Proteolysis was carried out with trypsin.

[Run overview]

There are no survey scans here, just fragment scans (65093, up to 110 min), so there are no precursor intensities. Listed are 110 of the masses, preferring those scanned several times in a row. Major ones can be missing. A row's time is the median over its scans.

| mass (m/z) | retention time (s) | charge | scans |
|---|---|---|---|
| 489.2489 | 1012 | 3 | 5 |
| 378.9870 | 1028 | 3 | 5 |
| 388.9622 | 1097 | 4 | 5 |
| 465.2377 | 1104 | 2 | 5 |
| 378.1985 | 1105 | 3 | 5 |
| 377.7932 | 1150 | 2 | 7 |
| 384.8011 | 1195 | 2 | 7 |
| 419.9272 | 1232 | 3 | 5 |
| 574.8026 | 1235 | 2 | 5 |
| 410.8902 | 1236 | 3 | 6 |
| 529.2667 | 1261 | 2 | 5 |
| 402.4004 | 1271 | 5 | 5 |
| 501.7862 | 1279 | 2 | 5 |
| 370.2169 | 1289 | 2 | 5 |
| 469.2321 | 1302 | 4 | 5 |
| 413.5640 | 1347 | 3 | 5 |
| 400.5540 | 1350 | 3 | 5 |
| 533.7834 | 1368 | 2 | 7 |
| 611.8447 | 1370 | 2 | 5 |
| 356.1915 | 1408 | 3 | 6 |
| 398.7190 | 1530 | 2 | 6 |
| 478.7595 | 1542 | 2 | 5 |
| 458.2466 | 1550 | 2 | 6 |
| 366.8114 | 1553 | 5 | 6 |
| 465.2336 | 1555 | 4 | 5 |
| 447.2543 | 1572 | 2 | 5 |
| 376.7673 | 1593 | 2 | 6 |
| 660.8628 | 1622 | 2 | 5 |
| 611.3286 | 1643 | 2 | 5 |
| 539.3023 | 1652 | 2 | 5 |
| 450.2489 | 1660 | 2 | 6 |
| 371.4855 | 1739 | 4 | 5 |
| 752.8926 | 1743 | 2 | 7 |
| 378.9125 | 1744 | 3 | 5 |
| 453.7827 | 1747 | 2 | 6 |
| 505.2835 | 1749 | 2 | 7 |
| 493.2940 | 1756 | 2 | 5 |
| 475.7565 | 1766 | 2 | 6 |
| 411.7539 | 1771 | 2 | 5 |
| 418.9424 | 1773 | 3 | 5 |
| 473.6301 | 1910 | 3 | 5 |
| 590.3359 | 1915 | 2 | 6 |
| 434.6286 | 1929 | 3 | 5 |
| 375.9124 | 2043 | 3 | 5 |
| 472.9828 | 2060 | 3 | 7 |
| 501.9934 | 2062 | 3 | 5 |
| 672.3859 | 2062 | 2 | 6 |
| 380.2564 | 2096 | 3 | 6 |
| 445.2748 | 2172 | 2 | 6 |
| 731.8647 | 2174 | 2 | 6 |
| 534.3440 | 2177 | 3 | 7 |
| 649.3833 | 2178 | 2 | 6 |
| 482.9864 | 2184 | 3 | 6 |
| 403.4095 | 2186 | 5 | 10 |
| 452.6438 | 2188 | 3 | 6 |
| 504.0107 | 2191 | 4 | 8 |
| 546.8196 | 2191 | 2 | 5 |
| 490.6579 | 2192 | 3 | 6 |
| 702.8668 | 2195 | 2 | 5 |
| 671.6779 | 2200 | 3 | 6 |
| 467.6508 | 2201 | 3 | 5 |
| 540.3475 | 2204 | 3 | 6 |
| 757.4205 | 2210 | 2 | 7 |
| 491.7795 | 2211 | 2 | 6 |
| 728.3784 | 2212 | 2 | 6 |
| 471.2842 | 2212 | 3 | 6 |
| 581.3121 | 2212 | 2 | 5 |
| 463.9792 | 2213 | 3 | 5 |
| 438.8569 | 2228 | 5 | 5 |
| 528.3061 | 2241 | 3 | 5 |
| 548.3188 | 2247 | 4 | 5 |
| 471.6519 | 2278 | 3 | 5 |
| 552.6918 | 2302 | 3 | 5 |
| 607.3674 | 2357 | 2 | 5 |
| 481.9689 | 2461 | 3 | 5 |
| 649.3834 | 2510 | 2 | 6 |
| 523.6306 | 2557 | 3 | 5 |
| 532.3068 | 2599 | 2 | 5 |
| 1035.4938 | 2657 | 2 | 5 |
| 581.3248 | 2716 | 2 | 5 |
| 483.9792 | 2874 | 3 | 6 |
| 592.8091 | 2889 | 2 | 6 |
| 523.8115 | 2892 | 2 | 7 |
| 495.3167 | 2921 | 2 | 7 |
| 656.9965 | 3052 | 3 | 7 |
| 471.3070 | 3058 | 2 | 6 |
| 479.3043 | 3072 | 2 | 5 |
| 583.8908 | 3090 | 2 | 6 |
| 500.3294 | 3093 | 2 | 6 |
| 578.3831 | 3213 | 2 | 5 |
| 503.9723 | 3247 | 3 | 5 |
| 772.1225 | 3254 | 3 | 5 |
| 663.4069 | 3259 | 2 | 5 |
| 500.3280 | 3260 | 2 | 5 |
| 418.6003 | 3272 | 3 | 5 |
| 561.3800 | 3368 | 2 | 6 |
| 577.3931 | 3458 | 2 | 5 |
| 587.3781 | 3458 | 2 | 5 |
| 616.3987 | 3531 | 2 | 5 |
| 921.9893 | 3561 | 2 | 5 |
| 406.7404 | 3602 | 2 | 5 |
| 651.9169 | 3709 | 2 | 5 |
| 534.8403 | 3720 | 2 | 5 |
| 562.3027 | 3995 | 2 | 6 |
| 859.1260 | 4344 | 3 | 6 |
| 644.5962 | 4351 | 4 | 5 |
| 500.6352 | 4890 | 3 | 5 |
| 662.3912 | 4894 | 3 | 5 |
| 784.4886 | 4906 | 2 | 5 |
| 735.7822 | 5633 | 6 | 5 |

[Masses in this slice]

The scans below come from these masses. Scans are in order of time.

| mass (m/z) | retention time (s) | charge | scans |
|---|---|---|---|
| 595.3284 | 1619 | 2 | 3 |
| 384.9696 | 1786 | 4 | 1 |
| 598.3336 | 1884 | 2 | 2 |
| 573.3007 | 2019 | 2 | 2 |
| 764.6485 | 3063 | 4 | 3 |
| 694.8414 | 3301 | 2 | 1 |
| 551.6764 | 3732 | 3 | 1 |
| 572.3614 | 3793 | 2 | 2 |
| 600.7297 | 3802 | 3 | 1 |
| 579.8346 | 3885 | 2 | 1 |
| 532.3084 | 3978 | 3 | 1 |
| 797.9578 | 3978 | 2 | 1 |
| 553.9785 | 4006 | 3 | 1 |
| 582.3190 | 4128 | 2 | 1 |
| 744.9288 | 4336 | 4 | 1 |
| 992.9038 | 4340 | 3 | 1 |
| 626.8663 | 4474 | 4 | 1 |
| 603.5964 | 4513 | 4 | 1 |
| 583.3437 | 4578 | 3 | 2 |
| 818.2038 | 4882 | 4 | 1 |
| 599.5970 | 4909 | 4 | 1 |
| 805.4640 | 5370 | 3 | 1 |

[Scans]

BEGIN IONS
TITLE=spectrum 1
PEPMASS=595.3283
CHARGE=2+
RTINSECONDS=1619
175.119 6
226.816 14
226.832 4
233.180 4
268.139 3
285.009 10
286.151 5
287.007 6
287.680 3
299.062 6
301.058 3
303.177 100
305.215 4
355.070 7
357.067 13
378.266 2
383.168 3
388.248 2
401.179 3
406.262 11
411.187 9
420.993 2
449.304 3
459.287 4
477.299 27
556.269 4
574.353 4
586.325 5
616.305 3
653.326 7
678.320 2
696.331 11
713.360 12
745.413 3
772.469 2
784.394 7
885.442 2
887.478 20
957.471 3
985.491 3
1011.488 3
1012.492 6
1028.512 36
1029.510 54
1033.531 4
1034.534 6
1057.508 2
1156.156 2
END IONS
Potential peptides:
  [TMTpro]-TAPPTN[Deamidated]QR (99%)
Annotation: 175.12 (y1); 303.18 (y2); 616.31 (y5); 713.36 (y6); 784.39 (y7); 406.26 (b1); 477.30 (b2); 574.35 (b3); 887.48 (b6); 286.15 (y2-NH3); 401.18 (y3-NH3); 696.33 (y6-NH3); 459.29 (b2-H2O); 378.27 (a1); 449.30 (a2); 586.33 (p-H2O²⁺); 411.19 (internal PPTN[Deamidated]); 305.22 (cleaved tag)

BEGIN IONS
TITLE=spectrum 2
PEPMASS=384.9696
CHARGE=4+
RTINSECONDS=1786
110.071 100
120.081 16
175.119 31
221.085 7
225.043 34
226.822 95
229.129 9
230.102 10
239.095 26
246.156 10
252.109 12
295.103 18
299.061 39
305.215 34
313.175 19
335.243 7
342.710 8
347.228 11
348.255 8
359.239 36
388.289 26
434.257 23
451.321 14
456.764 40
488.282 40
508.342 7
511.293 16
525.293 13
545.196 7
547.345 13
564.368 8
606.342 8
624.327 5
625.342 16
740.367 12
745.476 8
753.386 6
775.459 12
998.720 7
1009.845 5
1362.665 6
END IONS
Potential peptides:
  HNK[TMTpro]LDHEIAR (99%)
Annotation: 175.12 (y1); 246.16 (y2); 359.24 (y3); 488.28 (y4); 625.34 (y5); 313.18 (y5²⁺); 740.37 (y6); 252.11 (b2); 342.71 (b3²⁺); 456.76 (b5²⁺); 525.29 (b6²⁺); 229.13 (y2-NH3); 775.46 (internal NK[TMTpro]LD); 110.07 (immonium H); 305.22 (cleaved tag)

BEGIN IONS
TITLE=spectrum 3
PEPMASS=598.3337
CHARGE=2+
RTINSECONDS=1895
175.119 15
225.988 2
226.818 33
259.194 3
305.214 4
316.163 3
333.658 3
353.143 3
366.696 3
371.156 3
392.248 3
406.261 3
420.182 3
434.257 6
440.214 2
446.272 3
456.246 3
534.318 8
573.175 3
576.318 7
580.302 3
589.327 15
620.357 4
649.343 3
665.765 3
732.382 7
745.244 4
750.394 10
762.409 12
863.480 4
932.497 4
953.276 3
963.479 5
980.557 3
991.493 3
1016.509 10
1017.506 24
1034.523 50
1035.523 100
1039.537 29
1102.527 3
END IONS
Potential peptides:
  [TMTpro]-EQSTLSAR (75%)
  none of these (25%)
Annotation: 175.12 (y1); 446.27 (y4); 762.41 (y7); 434.26 (b1); 649.34 (b3); 750.39 (b4); 863.48 (b5); 316.16 (y3-NH3); 732.38 (b4-H2O); 932.50 (b6-H2O); 406.26 (a1); 534.32 (a2); 589.33 (p-H2O²⁺); 305.21 (cleaved tag)

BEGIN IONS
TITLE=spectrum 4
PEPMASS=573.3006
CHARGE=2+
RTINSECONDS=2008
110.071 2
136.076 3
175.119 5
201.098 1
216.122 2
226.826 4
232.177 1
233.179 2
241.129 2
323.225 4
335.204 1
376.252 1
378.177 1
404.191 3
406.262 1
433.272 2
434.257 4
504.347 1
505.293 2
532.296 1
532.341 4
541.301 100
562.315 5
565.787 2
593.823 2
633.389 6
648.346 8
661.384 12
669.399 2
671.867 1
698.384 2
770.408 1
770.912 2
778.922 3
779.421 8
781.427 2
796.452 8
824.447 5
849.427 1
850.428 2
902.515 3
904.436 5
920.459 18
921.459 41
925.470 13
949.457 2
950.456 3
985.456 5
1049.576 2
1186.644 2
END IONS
Potential peptides:
  [TMTpro]-EAGVYM[Oxidation]R (90%)
Annotation: 175.12 (y1); 434.26 (b1); 505.29 (b2); 562.32 (b3); 661.38 (b4); 824.45 (b5); 648.35 (y6-CH4SO); 406.26 (a1); 633.39 (a4); 796.45 (a5); 541.30 (p-CH4SO²⁺); 136.08 (immonium Y)

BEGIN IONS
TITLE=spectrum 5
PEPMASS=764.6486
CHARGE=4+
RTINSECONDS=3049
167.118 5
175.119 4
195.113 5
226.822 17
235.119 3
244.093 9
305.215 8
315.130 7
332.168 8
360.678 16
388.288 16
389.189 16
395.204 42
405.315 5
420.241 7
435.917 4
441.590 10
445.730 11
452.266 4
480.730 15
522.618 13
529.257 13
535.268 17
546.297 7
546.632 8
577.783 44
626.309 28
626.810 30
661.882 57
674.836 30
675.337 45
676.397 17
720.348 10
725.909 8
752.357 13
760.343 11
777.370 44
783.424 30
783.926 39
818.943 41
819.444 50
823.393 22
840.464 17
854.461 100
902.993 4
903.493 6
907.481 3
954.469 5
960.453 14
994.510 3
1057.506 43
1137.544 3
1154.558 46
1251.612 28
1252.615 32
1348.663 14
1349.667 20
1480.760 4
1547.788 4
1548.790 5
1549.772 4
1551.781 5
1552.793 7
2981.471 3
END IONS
Potential peptides:
  [TMTpro]-DDQGGLK[TMTpro]QDAAPPPPHAIEDGYR (99%)
Annotation: 175.12 (y1); 395.20 (y3); 752.36 (y6); 823.39 (y7); 960.45 (y8); 480.73 (y8²⁺); 1057.51 (y9); 529.26 (y9²⁺); 1154.56 (y10); 577.78 (y10²⁺); 1251.61 (y11); 626.31 (y11²⁺); 1348.66 (y12); 674.84 (y12²⁺); 420.24 (b1); 535.27 (b2); 720.35 (b4); 777.37 (b5); 661.88 (b7²⁺); 725.91 (b8²⁺); 783.42 (b9²⁺); 818.94 (b10²⁺); 854.46 (b11²⁺); 902.99 (b12²⁺); 760.34 (b5-NH3); 167.12 (internal PP-CO); 195.11 (internal PP); 235.12 (internal PH); 244.09 (internal DQ); 315.13 (internal QDA); 676.40 (internal K[TMTpro]QD); 305.22 (cleaved tag); 626.81 (y11²⁺ M+1); 675.34 (y12²⁺ M+1); 783.93 (b9²⁺ M+1); 819.44 (b10²⁺ M+1); 903.49 (b12²⁺ M+1); 1252.62 (y11 M+1); 1349.67 (y12 M+1)

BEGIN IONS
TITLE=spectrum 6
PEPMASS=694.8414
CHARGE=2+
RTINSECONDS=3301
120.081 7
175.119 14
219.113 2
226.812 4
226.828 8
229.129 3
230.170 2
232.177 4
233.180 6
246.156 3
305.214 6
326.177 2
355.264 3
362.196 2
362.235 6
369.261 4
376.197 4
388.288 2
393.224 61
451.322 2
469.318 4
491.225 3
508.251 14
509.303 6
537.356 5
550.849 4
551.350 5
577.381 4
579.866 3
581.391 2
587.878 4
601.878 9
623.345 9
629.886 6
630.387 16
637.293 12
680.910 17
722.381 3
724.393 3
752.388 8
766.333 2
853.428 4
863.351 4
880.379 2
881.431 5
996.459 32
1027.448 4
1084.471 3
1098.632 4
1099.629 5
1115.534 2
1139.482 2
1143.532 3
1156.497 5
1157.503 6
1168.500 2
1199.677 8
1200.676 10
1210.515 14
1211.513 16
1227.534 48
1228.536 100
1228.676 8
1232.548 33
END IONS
Potential peptides:
  [TMTpro]-GFNEEDFAR (99%)
Annotation: 175.12 (y1); 246.16 (y2); 393.22 (y3); 508.25 (y4); 637.29 (y5); 766.33 (y6); 880.38 (y7); 1027.45 (y8); 362.24 (b1); 509.30 (b2); 623.35 (b3); 752.39 (b4); 881.43 (b5); 996.46 (b6); 1143.53 (b7); 229.13 (y2-NH3); 376.20 (y3-NH3); 491.23 (y4-NH3); 863.35 (y7-NH3); 724.39 (a4); 1115.53 (a7); 120.08 (immonium F); 305.21 (cleaved tag)

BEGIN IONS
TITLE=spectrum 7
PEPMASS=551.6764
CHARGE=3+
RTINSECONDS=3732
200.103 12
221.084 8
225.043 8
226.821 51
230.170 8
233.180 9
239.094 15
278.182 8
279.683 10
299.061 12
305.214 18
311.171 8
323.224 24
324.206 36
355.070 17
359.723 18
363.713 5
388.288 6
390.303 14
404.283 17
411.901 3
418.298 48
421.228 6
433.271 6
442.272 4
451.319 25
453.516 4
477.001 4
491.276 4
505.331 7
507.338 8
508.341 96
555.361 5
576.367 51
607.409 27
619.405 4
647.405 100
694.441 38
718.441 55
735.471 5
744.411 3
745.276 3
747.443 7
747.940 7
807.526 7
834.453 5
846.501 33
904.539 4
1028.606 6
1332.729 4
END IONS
Potential peptides:
  [TMTpro]-VTAAAQLSVGK[TMTpro] (99%)
Annotation: 451.32 (y1); 508.34 (y2); 607.41 (y3); 694.44 (y4); 807.53 (y5); 404.28 (b1); 505.33 (b2); 576.37 (b3); 647.41 (b4); 718.44 (b5); 846.50 (b6); 1028.61 (b8-H2O); 200.10 (internal AQ); 305.21 (cleaved tag)

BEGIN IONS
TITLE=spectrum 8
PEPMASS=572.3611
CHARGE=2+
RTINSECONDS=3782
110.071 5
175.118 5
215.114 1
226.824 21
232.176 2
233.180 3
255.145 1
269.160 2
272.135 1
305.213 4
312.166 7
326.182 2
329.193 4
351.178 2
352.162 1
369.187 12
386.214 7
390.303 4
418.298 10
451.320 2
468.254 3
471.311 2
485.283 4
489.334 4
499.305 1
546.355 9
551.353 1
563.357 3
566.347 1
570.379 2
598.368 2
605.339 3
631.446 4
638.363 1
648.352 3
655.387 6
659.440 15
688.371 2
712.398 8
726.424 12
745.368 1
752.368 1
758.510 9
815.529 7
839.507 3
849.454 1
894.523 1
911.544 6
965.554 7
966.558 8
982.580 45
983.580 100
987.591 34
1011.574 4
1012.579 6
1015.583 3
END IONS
Potential peptides:
  [TMTpro]-LAGLVGPGR (99%)
Annotation: 175.12 (y1); 329.19 (y3); 386.21 (y4); 485.28 (y5); 598.37 (y6); 655.39 (y7); 726.42 (y8); 418.30 (b1); 489.33 (b2); 546.36 (b3); 659.44 (b4); 758.51 (b5); 815.53 (b6); 215.11 (y2-NH3); 312.17 (y3-NH3); 369.19 (y4-NH3); 468.25 (y5-NH3); 638.36 (y7-NH3); 390.30 (a1); 631.45 (a4); 563.36 (p-H2O²⁺); 305.21 (cleaved tag)

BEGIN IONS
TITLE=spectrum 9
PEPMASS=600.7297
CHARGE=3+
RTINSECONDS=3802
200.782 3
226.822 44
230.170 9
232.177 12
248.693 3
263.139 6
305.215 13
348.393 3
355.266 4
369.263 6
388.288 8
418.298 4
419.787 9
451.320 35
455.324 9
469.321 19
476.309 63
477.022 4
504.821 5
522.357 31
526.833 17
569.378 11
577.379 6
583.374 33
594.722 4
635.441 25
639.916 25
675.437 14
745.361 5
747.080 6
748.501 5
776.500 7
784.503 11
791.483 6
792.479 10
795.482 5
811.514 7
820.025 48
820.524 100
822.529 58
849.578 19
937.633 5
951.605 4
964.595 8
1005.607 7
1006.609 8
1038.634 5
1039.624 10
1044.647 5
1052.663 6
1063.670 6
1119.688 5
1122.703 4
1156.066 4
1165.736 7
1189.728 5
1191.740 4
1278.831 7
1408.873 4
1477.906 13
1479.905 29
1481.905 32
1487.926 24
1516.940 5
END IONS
Potential peptides:
  [TMTpro]-K[TMTpro]VDTILAK[TMTpro] (99%)
Annotation: 451.32 (y1); 522.36 (y2); 635.44 (y3); 849.58 (y5); 964.60 (y6); 1063.67 (y7); 369.26 (b1²⁺); 951.61 (b3); 476.31 (b3²⁺); 1052.66 (b4); 526.83 (b4²⁺); 1165.74 (b5); 583.37 (b5²⁺); 1278.83 (b6); 639.92 (b6²⁺); 675.44 (b7²⁺); 594.72 (p-H2O³⁺); 305.22 (cleaved tag)

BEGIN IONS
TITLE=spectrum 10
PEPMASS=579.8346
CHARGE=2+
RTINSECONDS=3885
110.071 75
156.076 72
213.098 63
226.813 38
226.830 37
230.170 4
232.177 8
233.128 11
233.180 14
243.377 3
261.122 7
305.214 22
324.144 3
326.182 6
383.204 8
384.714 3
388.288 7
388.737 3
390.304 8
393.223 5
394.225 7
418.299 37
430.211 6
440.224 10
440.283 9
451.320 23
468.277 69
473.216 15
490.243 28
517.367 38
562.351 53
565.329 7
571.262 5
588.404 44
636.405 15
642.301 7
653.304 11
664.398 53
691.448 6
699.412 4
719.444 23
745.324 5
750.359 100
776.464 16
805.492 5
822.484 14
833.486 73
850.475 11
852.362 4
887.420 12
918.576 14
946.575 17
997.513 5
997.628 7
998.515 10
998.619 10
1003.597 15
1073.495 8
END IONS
Potential peptides:
  [TMTpro]-LVAMGGIGH (99%)
Annotation: 156.08 (y1); 213.10 (y2); 326.18 (y3); 383.20 (y4); 440.22 (y5); 571.26 (y6); 642.30 (y7); 418.30 (b1); 517.37 (b2); 588.40 (b3); 719.44 (b4); 776.46 (b5); 833.49 (b6); 946.58 (b7); 1003.60 (b8); 390.30 (a1); 691.45 (a4); 805.49 (a6); 918.58 (a7); 110.07 (immonium H); 305.21 (cleaved tag)

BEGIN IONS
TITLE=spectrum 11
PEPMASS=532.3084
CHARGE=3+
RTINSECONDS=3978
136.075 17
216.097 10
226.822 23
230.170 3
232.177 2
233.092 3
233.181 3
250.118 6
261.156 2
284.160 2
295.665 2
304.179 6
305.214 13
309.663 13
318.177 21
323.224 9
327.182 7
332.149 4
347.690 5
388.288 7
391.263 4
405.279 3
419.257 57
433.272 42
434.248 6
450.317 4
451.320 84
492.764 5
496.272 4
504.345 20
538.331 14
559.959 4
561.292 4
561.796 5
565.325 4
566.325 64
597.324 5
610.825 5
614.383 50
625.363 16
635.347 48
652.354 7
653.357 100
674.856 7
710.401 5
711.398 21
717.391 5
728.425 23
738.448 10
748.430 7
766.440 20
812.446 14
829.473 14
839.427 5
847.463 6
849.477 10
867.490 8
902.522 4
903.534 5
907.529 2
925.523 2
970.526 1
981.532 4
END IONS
Potential peptides:
  [TMTpro]-NFSITNYK[TMTpro] (99%)
Annotation: 451.32 (y1); 614.38 (y2); 728.43 (y3); 829.47 (y4); 419.26 (b1); 566.33 (b2); 653.36 (b3); 766.44 (b4); 867.49 (b5); 981.53 (b6); 711.40 (y3-NH3); 812.45 (y4-NH3); 925.52 (y5-NH3); 635.35 (b3-H2O); 748.43 (b4-H2O); 849.48 (b5-H2O); 391.26 (a1); 538.33 (a2); 625.36 (a3); 738.45 (a4); 216.10 (internal TN); 136.08 (immonium Y); 305.21 (cleaved tag)

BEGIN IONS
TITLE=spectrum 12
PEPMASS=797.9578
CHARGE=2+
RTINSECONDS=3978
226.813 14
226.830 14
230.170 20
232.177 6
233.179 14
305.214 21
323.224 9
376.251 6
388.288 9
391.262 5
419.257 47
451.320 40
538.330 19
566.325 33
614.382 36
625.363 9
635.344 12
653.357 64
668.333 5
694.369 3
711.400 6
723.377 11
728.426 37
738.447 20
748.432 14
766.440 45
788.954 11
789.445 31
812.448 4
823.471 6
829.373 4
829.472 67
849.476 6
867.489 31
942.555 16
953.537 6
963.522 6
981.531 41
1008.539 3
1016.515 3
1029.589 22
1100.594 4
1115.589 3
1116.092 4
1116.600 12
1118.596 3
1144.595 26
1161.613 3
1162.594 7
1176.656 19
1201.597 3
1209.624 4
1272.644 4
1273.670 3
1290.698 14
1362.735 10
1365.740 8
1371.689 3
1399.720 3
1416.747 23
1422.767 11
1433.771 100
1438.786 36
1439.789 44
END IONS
Same neutral mass as scan 11, in a different charge state and at about the same time. The peaks in common include that scan's b3, b4, b5, b6, y1, y2, y3 and y4.
Potential peptides:
  [TMTpro]-NFSITNYK[TMTpro] (99%)
Annotation: 451.32 (y1); 614.38 (y2); 728.43 (y3); 829.47 (y4); 942.56 (y5); 1029.59 (y6); 1176.66 (y7); 419.26 (b1); 566.33 (b2); 653.36 (b3); 766.44 (b4); 867.49 (b5); 981.53 (b6); 1144.60 (b7); 711.40 (y3-NH3); 812.45 (y4-NH3); 635.34 (b3-H2O); 748.43 (b4-H2O); 849.48 (b5-H2O); 963.52 (b6-H2O); 391.26 (a1); 538.33 (a2); 625.36 (a3); 738.45 (a4); 953.54 (a6); 1116.60 (a7); 788.95 (p-H2O²⁺); 789.45 (p-NH3²⁺); 305.21 (cleaved tag)

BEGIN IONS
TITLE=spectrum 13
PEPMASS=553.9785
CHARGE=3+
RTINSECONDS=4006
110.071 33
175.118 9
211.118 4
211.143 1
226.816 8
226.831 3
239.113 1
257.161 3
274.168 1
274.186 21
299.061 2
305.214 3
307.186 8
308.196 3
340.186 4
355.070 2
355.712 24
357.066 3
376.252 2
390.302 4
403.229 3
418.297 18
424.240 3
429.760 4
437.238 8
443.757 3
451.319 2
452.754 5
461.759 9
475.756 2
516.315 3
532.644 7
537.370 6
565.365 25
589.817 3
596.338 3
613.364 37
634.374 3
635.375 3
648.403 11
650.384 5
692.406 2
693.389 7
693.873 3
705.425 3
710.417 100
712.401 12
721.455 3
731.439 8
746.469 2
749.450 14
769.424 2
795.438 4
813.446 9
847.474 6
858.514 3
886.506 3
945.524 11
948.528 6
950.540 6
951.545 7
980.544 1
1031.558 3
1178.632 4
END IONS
Potential peptides:
  [TMTpro]-LFM[Oxidation]THPPLEVR (99%)
Annotation: 175.12 (y1); 274.19 (y2); 403.23 (y3); 516.32 (y4); 613.36 (y5); 307.19 (y5²⁺); 710.42 (y6); 355.71 (y6²⁺); 847.47 (y7); 424.24 (y7²⁺); 948.53 (y8); 418.30 (b1); 565.37 (b2); 712.40 (b3); 813.45 (b4); 475.76 (b5²⁺); 693.87 (b9²⁺); 257.16 (y2-NH3); 596.34 (y5-NH3); 692.41 (y6-H2O); 693.39 (y6-NH3); 1031.56 (y9-CH4SO); 1178.63 (y10-CH4SO); 648.40 (b3-CH4SO); 749.45 (b4-CH4SO); 795.44 (b4-H2O); 886.51 (b5-CH4SO); 390.30 (a1); 537.37 (a2); 532.64 (p-CH4SO³⁺); 211.12 (internal TH-CO); 211.14 (internal PL); 239.11 (internal TH); 308.20 (internal PPL); 340.19 (internal PLE); 437.24 (internal PPLE); 110.07 (immonium H); 305.21 (cleaved tag)

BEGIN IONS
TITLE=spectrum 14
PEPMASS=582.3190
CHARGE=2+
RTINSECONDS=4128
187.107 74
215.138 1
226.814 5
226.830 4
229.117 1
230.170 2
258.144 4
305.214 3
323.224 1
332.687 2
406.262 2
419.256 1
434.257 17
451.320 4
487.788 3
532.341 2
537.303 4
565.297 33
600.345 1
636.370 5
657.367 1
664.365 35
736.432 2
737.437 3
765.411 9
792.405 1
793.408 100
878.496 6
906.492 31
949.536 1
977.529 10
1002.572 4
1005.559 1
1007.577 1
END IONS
Potential peptides:
  [TMTpro]-EMVELAPA (99%)
Annotation: 187.11 (y2); 258.14 (y3); 434.26 (b1); 565.30 (b2); 664.37 (b3); 793.41 (b4); 906.49 (b5); 977.53 (b6); 406.26 (a1); 537.30 (a2); 636.37 (a3); 765.41 (a4); 878.50 (a5); 949.54 (a6); 229.12 (internal VE); 305.21 (cleaved tag)

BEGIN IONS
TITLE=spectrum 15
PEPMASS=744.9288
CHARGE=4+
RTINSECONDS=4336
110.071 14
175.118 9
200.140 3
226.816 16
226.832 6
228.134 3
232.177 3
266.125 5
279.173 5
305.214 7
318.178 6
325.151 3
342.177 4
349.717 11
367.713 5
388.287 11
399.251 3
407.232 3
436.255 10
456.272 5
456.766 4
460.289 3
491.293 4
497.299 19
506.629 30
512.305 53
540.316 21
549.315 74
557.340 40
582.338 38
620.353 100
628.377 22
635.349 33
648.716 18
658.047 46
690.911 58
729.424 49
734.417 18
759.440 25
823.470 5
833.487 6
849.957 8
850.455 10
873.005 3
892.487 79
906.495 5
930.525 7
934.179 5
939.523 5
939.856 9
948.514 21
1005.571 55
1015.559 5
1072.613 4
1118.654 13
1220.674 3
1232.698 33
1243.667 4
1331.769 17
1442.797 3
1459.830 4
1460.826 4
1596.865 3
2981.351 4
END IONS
Potential peptides:
  [TMTpro]-MAQVVDK[TMTpro]HQVNILYTAPTAIR (99%)
Annotation: 175.12 (y1); 460.29 (y4); 557.34 (y5); 279.17 (y5²⁺); 628.38 (y6); 729.42 (y7); 892.49 (y8); 1005.57 (y9); 1118.65 (y10); 1232.70 (y11); 1331.77 (y12); 1459.83 (y13); 1072.61 (y16²⁺); 436.26 (b1); 635.35 (b3); 734.42 (b4); 833.49 (b5); 948.51 (b6); 690.91 (b7²⁺); 759.44 (b8²⁺); 506.63 (b8³⁺); 823.47 (b9²⁺); 549.32 (b9³⁺); 873.01 (b10²⁺); 582.34 (b10³⁺); 620.35 (b11³⁺); 658.05 (b12³⁺); 540.32 (y5-NH3); 1442.80 (y13-NH3); 200.14 (internal QV-CO); 228.13 (internal QV); 266.13 (internal HQ); 342.18 (internal QVN); 110.07 (immonium H); 305.21 (cleaved tag); 1460.83 (y13 M+1)

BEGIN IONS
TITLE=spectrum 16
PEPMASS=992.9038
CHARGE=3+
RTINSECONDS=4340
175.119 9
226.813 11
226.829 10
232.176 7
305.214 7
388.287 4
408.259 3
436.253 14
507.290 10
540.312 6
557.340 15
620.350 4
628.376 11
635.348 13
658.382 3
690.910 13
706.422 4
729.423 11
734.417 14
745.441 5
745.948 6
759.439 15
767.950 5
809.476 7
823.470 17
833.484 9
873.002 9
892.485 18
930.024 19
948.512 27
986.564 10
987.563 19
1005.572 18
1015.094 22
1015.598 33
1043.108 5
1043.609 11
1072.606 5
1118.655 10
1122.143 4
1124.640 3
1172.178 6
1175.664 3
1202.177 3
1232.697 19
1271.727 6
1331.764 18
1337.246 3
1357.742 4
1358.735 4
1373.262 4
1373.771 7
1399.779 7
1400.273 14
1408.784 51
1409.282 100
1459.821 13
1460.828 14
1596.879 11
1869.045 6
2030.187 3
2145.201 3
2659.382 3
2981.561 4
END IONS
The same neutral mass as scan 15, in a different charge state and at about the same time. Recurring here: scan 15's y7, y8, y9, y10, y11, y12, y13 and y16²⁺.
Potential peptides:
  [TMTpro]-MAQVVDK[TMTpro]HQVNILYTAPTAIR (99%)
Annotation: 175.12 (y1); 557.34 (y5); 628.38 (y6); 729.42 (y7); 892.49 (y8); 1005.57 (y9); 1118.66 (y10); 1232.70 (y11); 1331.76 (y12); 1459.82 (y13); 1596.88 (y14); 1015.09 (y15²⁺); 1072.61 (y16²⁺); 1122.14 (y17²⁺); 436.25 (b1); 507.29 (b2); 635.35 (b3); 734.42 (b4); 833.48 (b5); 948.51 (b6); 690.91 (b7²⁺); 759.44 (b8²⁺); 823.47 (b9²⁺); 873.00 (b10²⁺); 930.02 (b11²⁺); 986.56 (b12²⁺); 1043.11 (b13²⁺); 1124.64 (b14²⁺); 540.31 (y5-NH3); 987.56 (y9-H2O); 1202.18 (b16-NH3²⁺); 408.26 (a1); 706.42 (a4); 305.21 (cleaved tag); 1015.60 (y15²⁺ M+1); 1043.61 (b13²⁺ M+1); 1460.83 (y13 M+1)

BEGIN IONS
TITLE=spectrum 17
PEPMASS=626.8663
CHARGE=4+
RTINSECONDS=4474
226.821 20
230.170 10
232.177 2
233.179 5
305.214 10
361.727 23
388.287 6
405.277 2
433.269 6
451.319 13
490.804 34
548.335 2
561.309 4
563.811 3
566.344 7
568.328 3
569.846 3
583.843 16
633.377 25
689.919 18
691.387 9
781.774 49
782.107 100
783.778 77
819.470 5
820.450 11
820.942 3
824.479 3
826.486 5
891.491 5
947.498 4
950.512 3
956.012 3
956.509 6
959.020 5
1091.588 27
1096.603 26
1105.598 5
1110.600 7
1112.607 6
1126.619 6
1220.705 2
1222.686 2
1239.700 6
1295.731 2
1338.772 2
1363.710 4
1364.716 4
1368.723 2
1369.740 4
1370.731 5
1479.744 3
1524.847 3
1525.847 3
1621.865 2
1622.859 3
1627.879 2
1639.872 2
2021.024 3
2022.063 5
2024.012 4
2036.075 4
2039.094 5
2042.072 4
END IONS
Potential peptides:
  [TMTpro]-QK[TMTpro]DWVLAFADRDK[TMTpro] (99%)
Annotation: 451.32 (y1); 566.34 (y2); 361.73 (y3²⁺); 1126.62 (y7); 563.81 (y7²⁺); 1239.70 (y8); 1338.77 (y9); 1524.85 (y10); 1639.87 (y11); 433.27 (b1); 490.80 (b3²⁺); 583.84 (b4²⁺); 633.38 (b5²⁺); 689.92 (b6²⁺); 548.34 (y2-H2O); 819.47 (y4-H2O); 891.49 (y5-NH3); 1621.87 (y11-H2O); 1622.86 (y11-NH3); 405.28 (a1); 305.21 (cleaved tag); 1525.85 (y10 M+1)

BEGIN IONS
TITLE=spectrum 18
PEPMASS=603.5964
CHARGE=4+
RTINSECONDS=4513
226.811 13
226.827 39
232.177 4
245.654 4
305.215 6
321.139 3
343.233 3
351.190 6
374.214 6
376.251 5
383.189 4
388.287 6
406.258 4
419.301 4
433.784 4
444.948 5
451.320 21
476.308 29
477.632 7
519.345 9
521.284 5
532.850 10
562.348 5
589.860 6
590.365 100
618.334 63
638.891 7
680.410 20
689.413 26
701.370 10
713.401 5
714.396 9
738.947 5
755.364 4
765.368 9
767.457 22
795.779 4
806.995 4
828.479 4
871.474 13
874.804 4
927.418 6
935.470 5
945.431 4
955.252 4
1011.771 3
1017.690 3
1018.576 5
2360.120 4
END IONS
Potential peptides:
  [TMTpro]-K[TMTpro]VDIDPTVGLM[Oxidation]PFQAR (99%)
Annotation: 374.21 (y3); 521.28 (y4); 618.33 (y5); 765.37 (y6); 383.19 (y6²⁺); 935.47 (y8); 476.31 (b3²⁺); 532.85 (b4²⁺); 590.37 (b5²⁺); 638.89 (b6²⁺); 689.41 (b7²⁺); 738.95 (b8²⁺); 767.46 (b9²⁺); 701.37 (y6-CH4SO); 351.19 (y6-CH4SO²⁺); 871.47 (y8-CH4SO); 680.41 (b7-H2O²⁺); 305.22 (cleaved tag)

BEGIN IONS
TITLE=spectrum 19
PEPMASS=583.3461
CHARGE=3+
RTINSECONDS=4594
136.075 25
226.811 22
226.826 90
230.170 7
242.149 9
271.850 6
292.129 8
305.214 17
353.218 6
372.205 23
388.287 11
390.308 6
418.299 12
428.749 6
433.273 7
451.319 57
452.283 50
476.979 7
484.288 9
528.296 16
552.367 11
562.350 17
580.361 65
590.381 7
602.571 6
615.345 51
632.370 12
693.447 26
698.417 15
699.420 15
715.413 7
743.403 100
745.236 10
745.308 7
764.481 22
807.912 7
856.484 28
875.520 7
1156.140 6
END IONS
Potential peptides:
  [TMTpro]-FYQLQAIEK[TMTpro] (99%)
Annotation: 451.32 (y1); 580.36 (y2); 693.45 (y3); 764.48 (y4); 452.28 (b1); 615.35 (b2); 743.40 (b3); 856.48 (b4); 562.35 (y2-H2O); 875.52 (y5-NH3); 715.41 (a3); 242.15 (internal QL); 292.13 (internal YQ); 136.08 (immonium Y); 305.21 (cleaved tag)

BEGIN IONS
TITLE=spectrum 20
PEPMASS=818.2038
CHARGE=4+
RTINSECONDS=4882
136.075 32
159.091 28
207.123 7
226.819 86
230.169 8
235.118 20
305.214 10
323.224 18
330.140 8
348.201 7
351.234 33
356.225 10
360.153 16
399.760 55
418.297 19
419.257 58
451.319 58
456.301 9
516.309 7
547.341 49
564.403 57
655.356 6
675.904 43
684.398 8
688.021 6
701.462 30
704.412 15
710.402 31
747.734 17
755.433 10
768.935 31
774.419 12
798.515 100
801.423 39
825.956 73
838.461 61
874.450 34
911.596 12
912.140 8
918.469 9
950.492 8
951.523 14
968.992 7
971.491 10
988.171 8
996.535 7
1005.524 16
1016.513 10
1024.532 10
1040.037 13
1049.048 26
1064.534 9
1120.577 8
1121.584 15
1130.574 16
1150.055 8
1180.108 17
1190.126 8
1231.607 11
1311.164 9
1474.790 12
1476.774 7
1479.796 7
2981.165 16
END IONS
Potential peptides:
  [TMTpro]-NPPAAYK[TMTpro]GENPFDSYVLPHLK[TMTpro] (90%)
Annotation: 451.32 (y1); 564.40 (y2); 701.46 (y3); 351.23 (y3²⁺); 798.52 (y4); 399.76 (y4²⁺); 911.60 (y5); 456.30 (y5²⁺); 419.26 (b1); 516.31 (b2); 684.40 (b4); 755.43 (b5); 675.90 (b7²⁺); 704.41 (b8²⁺); 768.94 (b9²⁺); 825.96 (b10²⁺); 1005.52 (b13²⁺); 1049.05 (b14²⁺); 1130.57 (b15²⁺); 1180.11 (b16²⁺); 1040.04 (b14-H2O²⁺); 207.12 (internal PH-CO); 235.12 (internal PH); 348.20 (internal LPH); 360.15 (internal PFD); 136.08 (immonium Y); 305.21 (cleaved tag)

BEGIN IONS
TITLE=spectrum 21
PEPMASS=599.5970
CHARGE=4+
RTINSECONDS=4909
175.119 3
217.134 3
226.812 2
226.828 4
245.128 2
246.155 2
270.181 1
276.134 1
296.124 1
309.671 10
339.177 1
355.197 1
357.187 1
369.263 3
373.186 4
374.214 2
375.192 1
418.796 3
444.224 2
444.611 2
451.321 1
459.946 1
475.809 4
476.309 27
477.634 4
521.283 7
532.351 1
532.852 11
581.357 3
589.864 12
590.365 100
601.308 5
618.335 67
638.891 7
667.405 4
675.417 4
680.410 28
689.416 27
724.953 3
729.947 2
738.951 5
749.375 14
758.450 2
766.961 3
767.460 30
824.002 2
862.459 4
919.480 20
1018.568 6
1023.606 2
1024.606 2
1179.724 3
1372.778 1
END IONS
Compared with scan 18, this peptide measures about 16.00 Da lighter. Shared peaks include that scan's b5²⁺, b6²⁺, b7²⁺, b8²⁺, b9²⁺, y3, y4 and y5. Moved by the same mass, divided by the ion's charge: that scan's y6 to 749.38, y6²⁺ to 375.19, y8 to 919.48.
Potential peptides:
  [TMTpro]-K[TMTpro]VDIDPTVGLMPFQAR (99%)
Annotation: 175.12 (y1); 246.16 (y2); 374.21 (y3); 521.28 (y4); 618.34 (y5); 309.67 (y5²⁺); 749.38 (y6); 375.19 (y6²⁺); 862.46 (y7); 919.48 (y8); 369.26 (b1²⁺); 418.80 (b2²⁺); 476.31 (b3²⁺); 532.85 (b4²⁺); 1179.72 (b5); 590.37 (b5²⁺); 638.89 (b6²⁺); 689.42 (b7²⁺); 738.95 (b8²⁺); 767.46 (b9²⁺); 824.00 (b10²⁺); 357.19 (y3-NH3); 601.31 (y5-NH3); 581.36 (b5-H2O²⁺); 680.41 (b7-H2O²⁺); 729.95 (b8-H2O²⁺); 758.45 (b9-H2O²⁺); 217.13 (internal PF-CO); 245.13 (internal PF); 270.18 (internal VGL); 276.13 (internal FQ); 355.20 (internal PTVG); 373.19 (internal PFQ); 444.22 (internal PFQA)

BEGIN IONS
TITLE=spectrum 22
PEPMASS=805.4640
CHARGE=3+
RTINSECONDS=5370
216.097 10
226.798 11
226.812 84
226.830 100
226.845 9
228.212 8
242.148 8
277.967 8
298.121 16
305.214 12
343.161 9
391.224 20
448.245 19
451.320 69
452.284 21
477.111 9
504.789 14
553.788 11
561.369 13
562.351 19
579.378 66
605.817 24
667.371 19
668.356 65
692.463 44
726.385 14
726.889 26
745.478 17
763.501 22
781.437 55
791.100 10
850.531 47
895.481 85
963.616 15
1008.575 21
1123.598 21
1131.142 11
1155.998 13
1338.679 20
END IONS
Potential peptides:
  [TMTpro]-FSELNLDSQLLSAIQK[TMTpro] (99%)
Annotation: 451.32 (y1); 579.38 (y2); 692.46 (y3); 763.50 (y4); 850.53 (y5); 963.62 (y6); 452.28 (b1); 668.36 (b3); 781.44 (b4); 895.48 (b5); 1008.58 (b6); 1123.60 (b7); 1338.68 (b9); 561.37 (y2-H2O); 562.35 (y2-NH3); 216.10 (internal SQ); 242.15 (internal QL); 343.16 (internal NLD); 305.21 (cleaved tag)

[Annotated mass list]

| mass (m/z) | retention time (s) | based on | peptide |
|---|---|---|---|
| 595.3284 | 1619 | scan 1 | [TMTpro]-TAPPTN[Deamidated]QR |
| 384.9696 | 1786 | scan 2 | HNK[TMTpro]LDHEIAR |
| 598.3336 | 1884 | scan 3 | [TMTpro]-EQSTLSAR (uncertain) |
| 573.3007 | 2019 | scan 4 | [TMTpro]-EAGVYM[Oxidation]R |
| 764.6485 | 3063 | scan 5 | [TMTpro]-DDQGGLK[TMTpro]QDAAPPPPHAIEDGYR |
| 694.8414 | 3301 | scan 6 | [TMTpro]-GFNEEDFAR |
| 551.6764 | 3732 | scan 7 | [TMTpro]-VTAAAQLSVGK[TMTpro] |
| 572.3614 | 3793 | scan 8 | [TMTpro]-LAGLVGPGR |
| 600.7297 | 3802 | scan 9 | [TMTpro]-K[TMTpro]VDTILAK[TMTpro] |
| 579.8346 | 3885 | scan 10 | [TMTpro]-LVAMGGIGH |
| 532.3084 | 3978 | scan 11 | [TMTpro]-NFSITNYK[TMTpro] |
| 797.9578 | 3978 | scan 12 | [TMTpro]-NFSITNYK[TMTpro] |
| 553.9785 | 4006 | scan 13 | [TMTpro]-LFM[Oxidation]THPPLEVR |
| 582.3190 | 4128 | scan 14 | [TMTpro]-EMVELAPA |
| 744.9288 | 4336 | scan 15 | [TMTpro]-MAQVVDK[TMTpro]HQVNILYTAPTAIR |
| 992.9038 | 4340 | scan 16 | [TMTpro]-MAQVVDK[TMTpro]HQVNILYTAPTAIR |
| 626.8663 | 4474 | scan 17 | [TMTpro]-QK[TMTpro]DWVLAFADRDK[TMTpro] |
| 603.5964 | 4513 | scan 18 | [TMTpro]-K[TMTpro]VDIDPTVGLM[Oxidation]PFQAR |
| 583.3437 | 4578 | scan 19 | [TMTpro]-FYQLQAIEK[TMTpro] |
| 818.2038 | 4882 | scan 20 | [TMTpro]-NPPAAYK[TMTpro]GENPFDSYVLPHLK[TMTpro] |
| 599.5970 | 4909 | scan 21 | [TMTpro]-K[TMTpro]VDIDPTVGLMPFQAR |
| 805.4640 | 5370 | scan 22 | [TMTpro]-FSELNLDSQLLSAIQK[TMTpro] |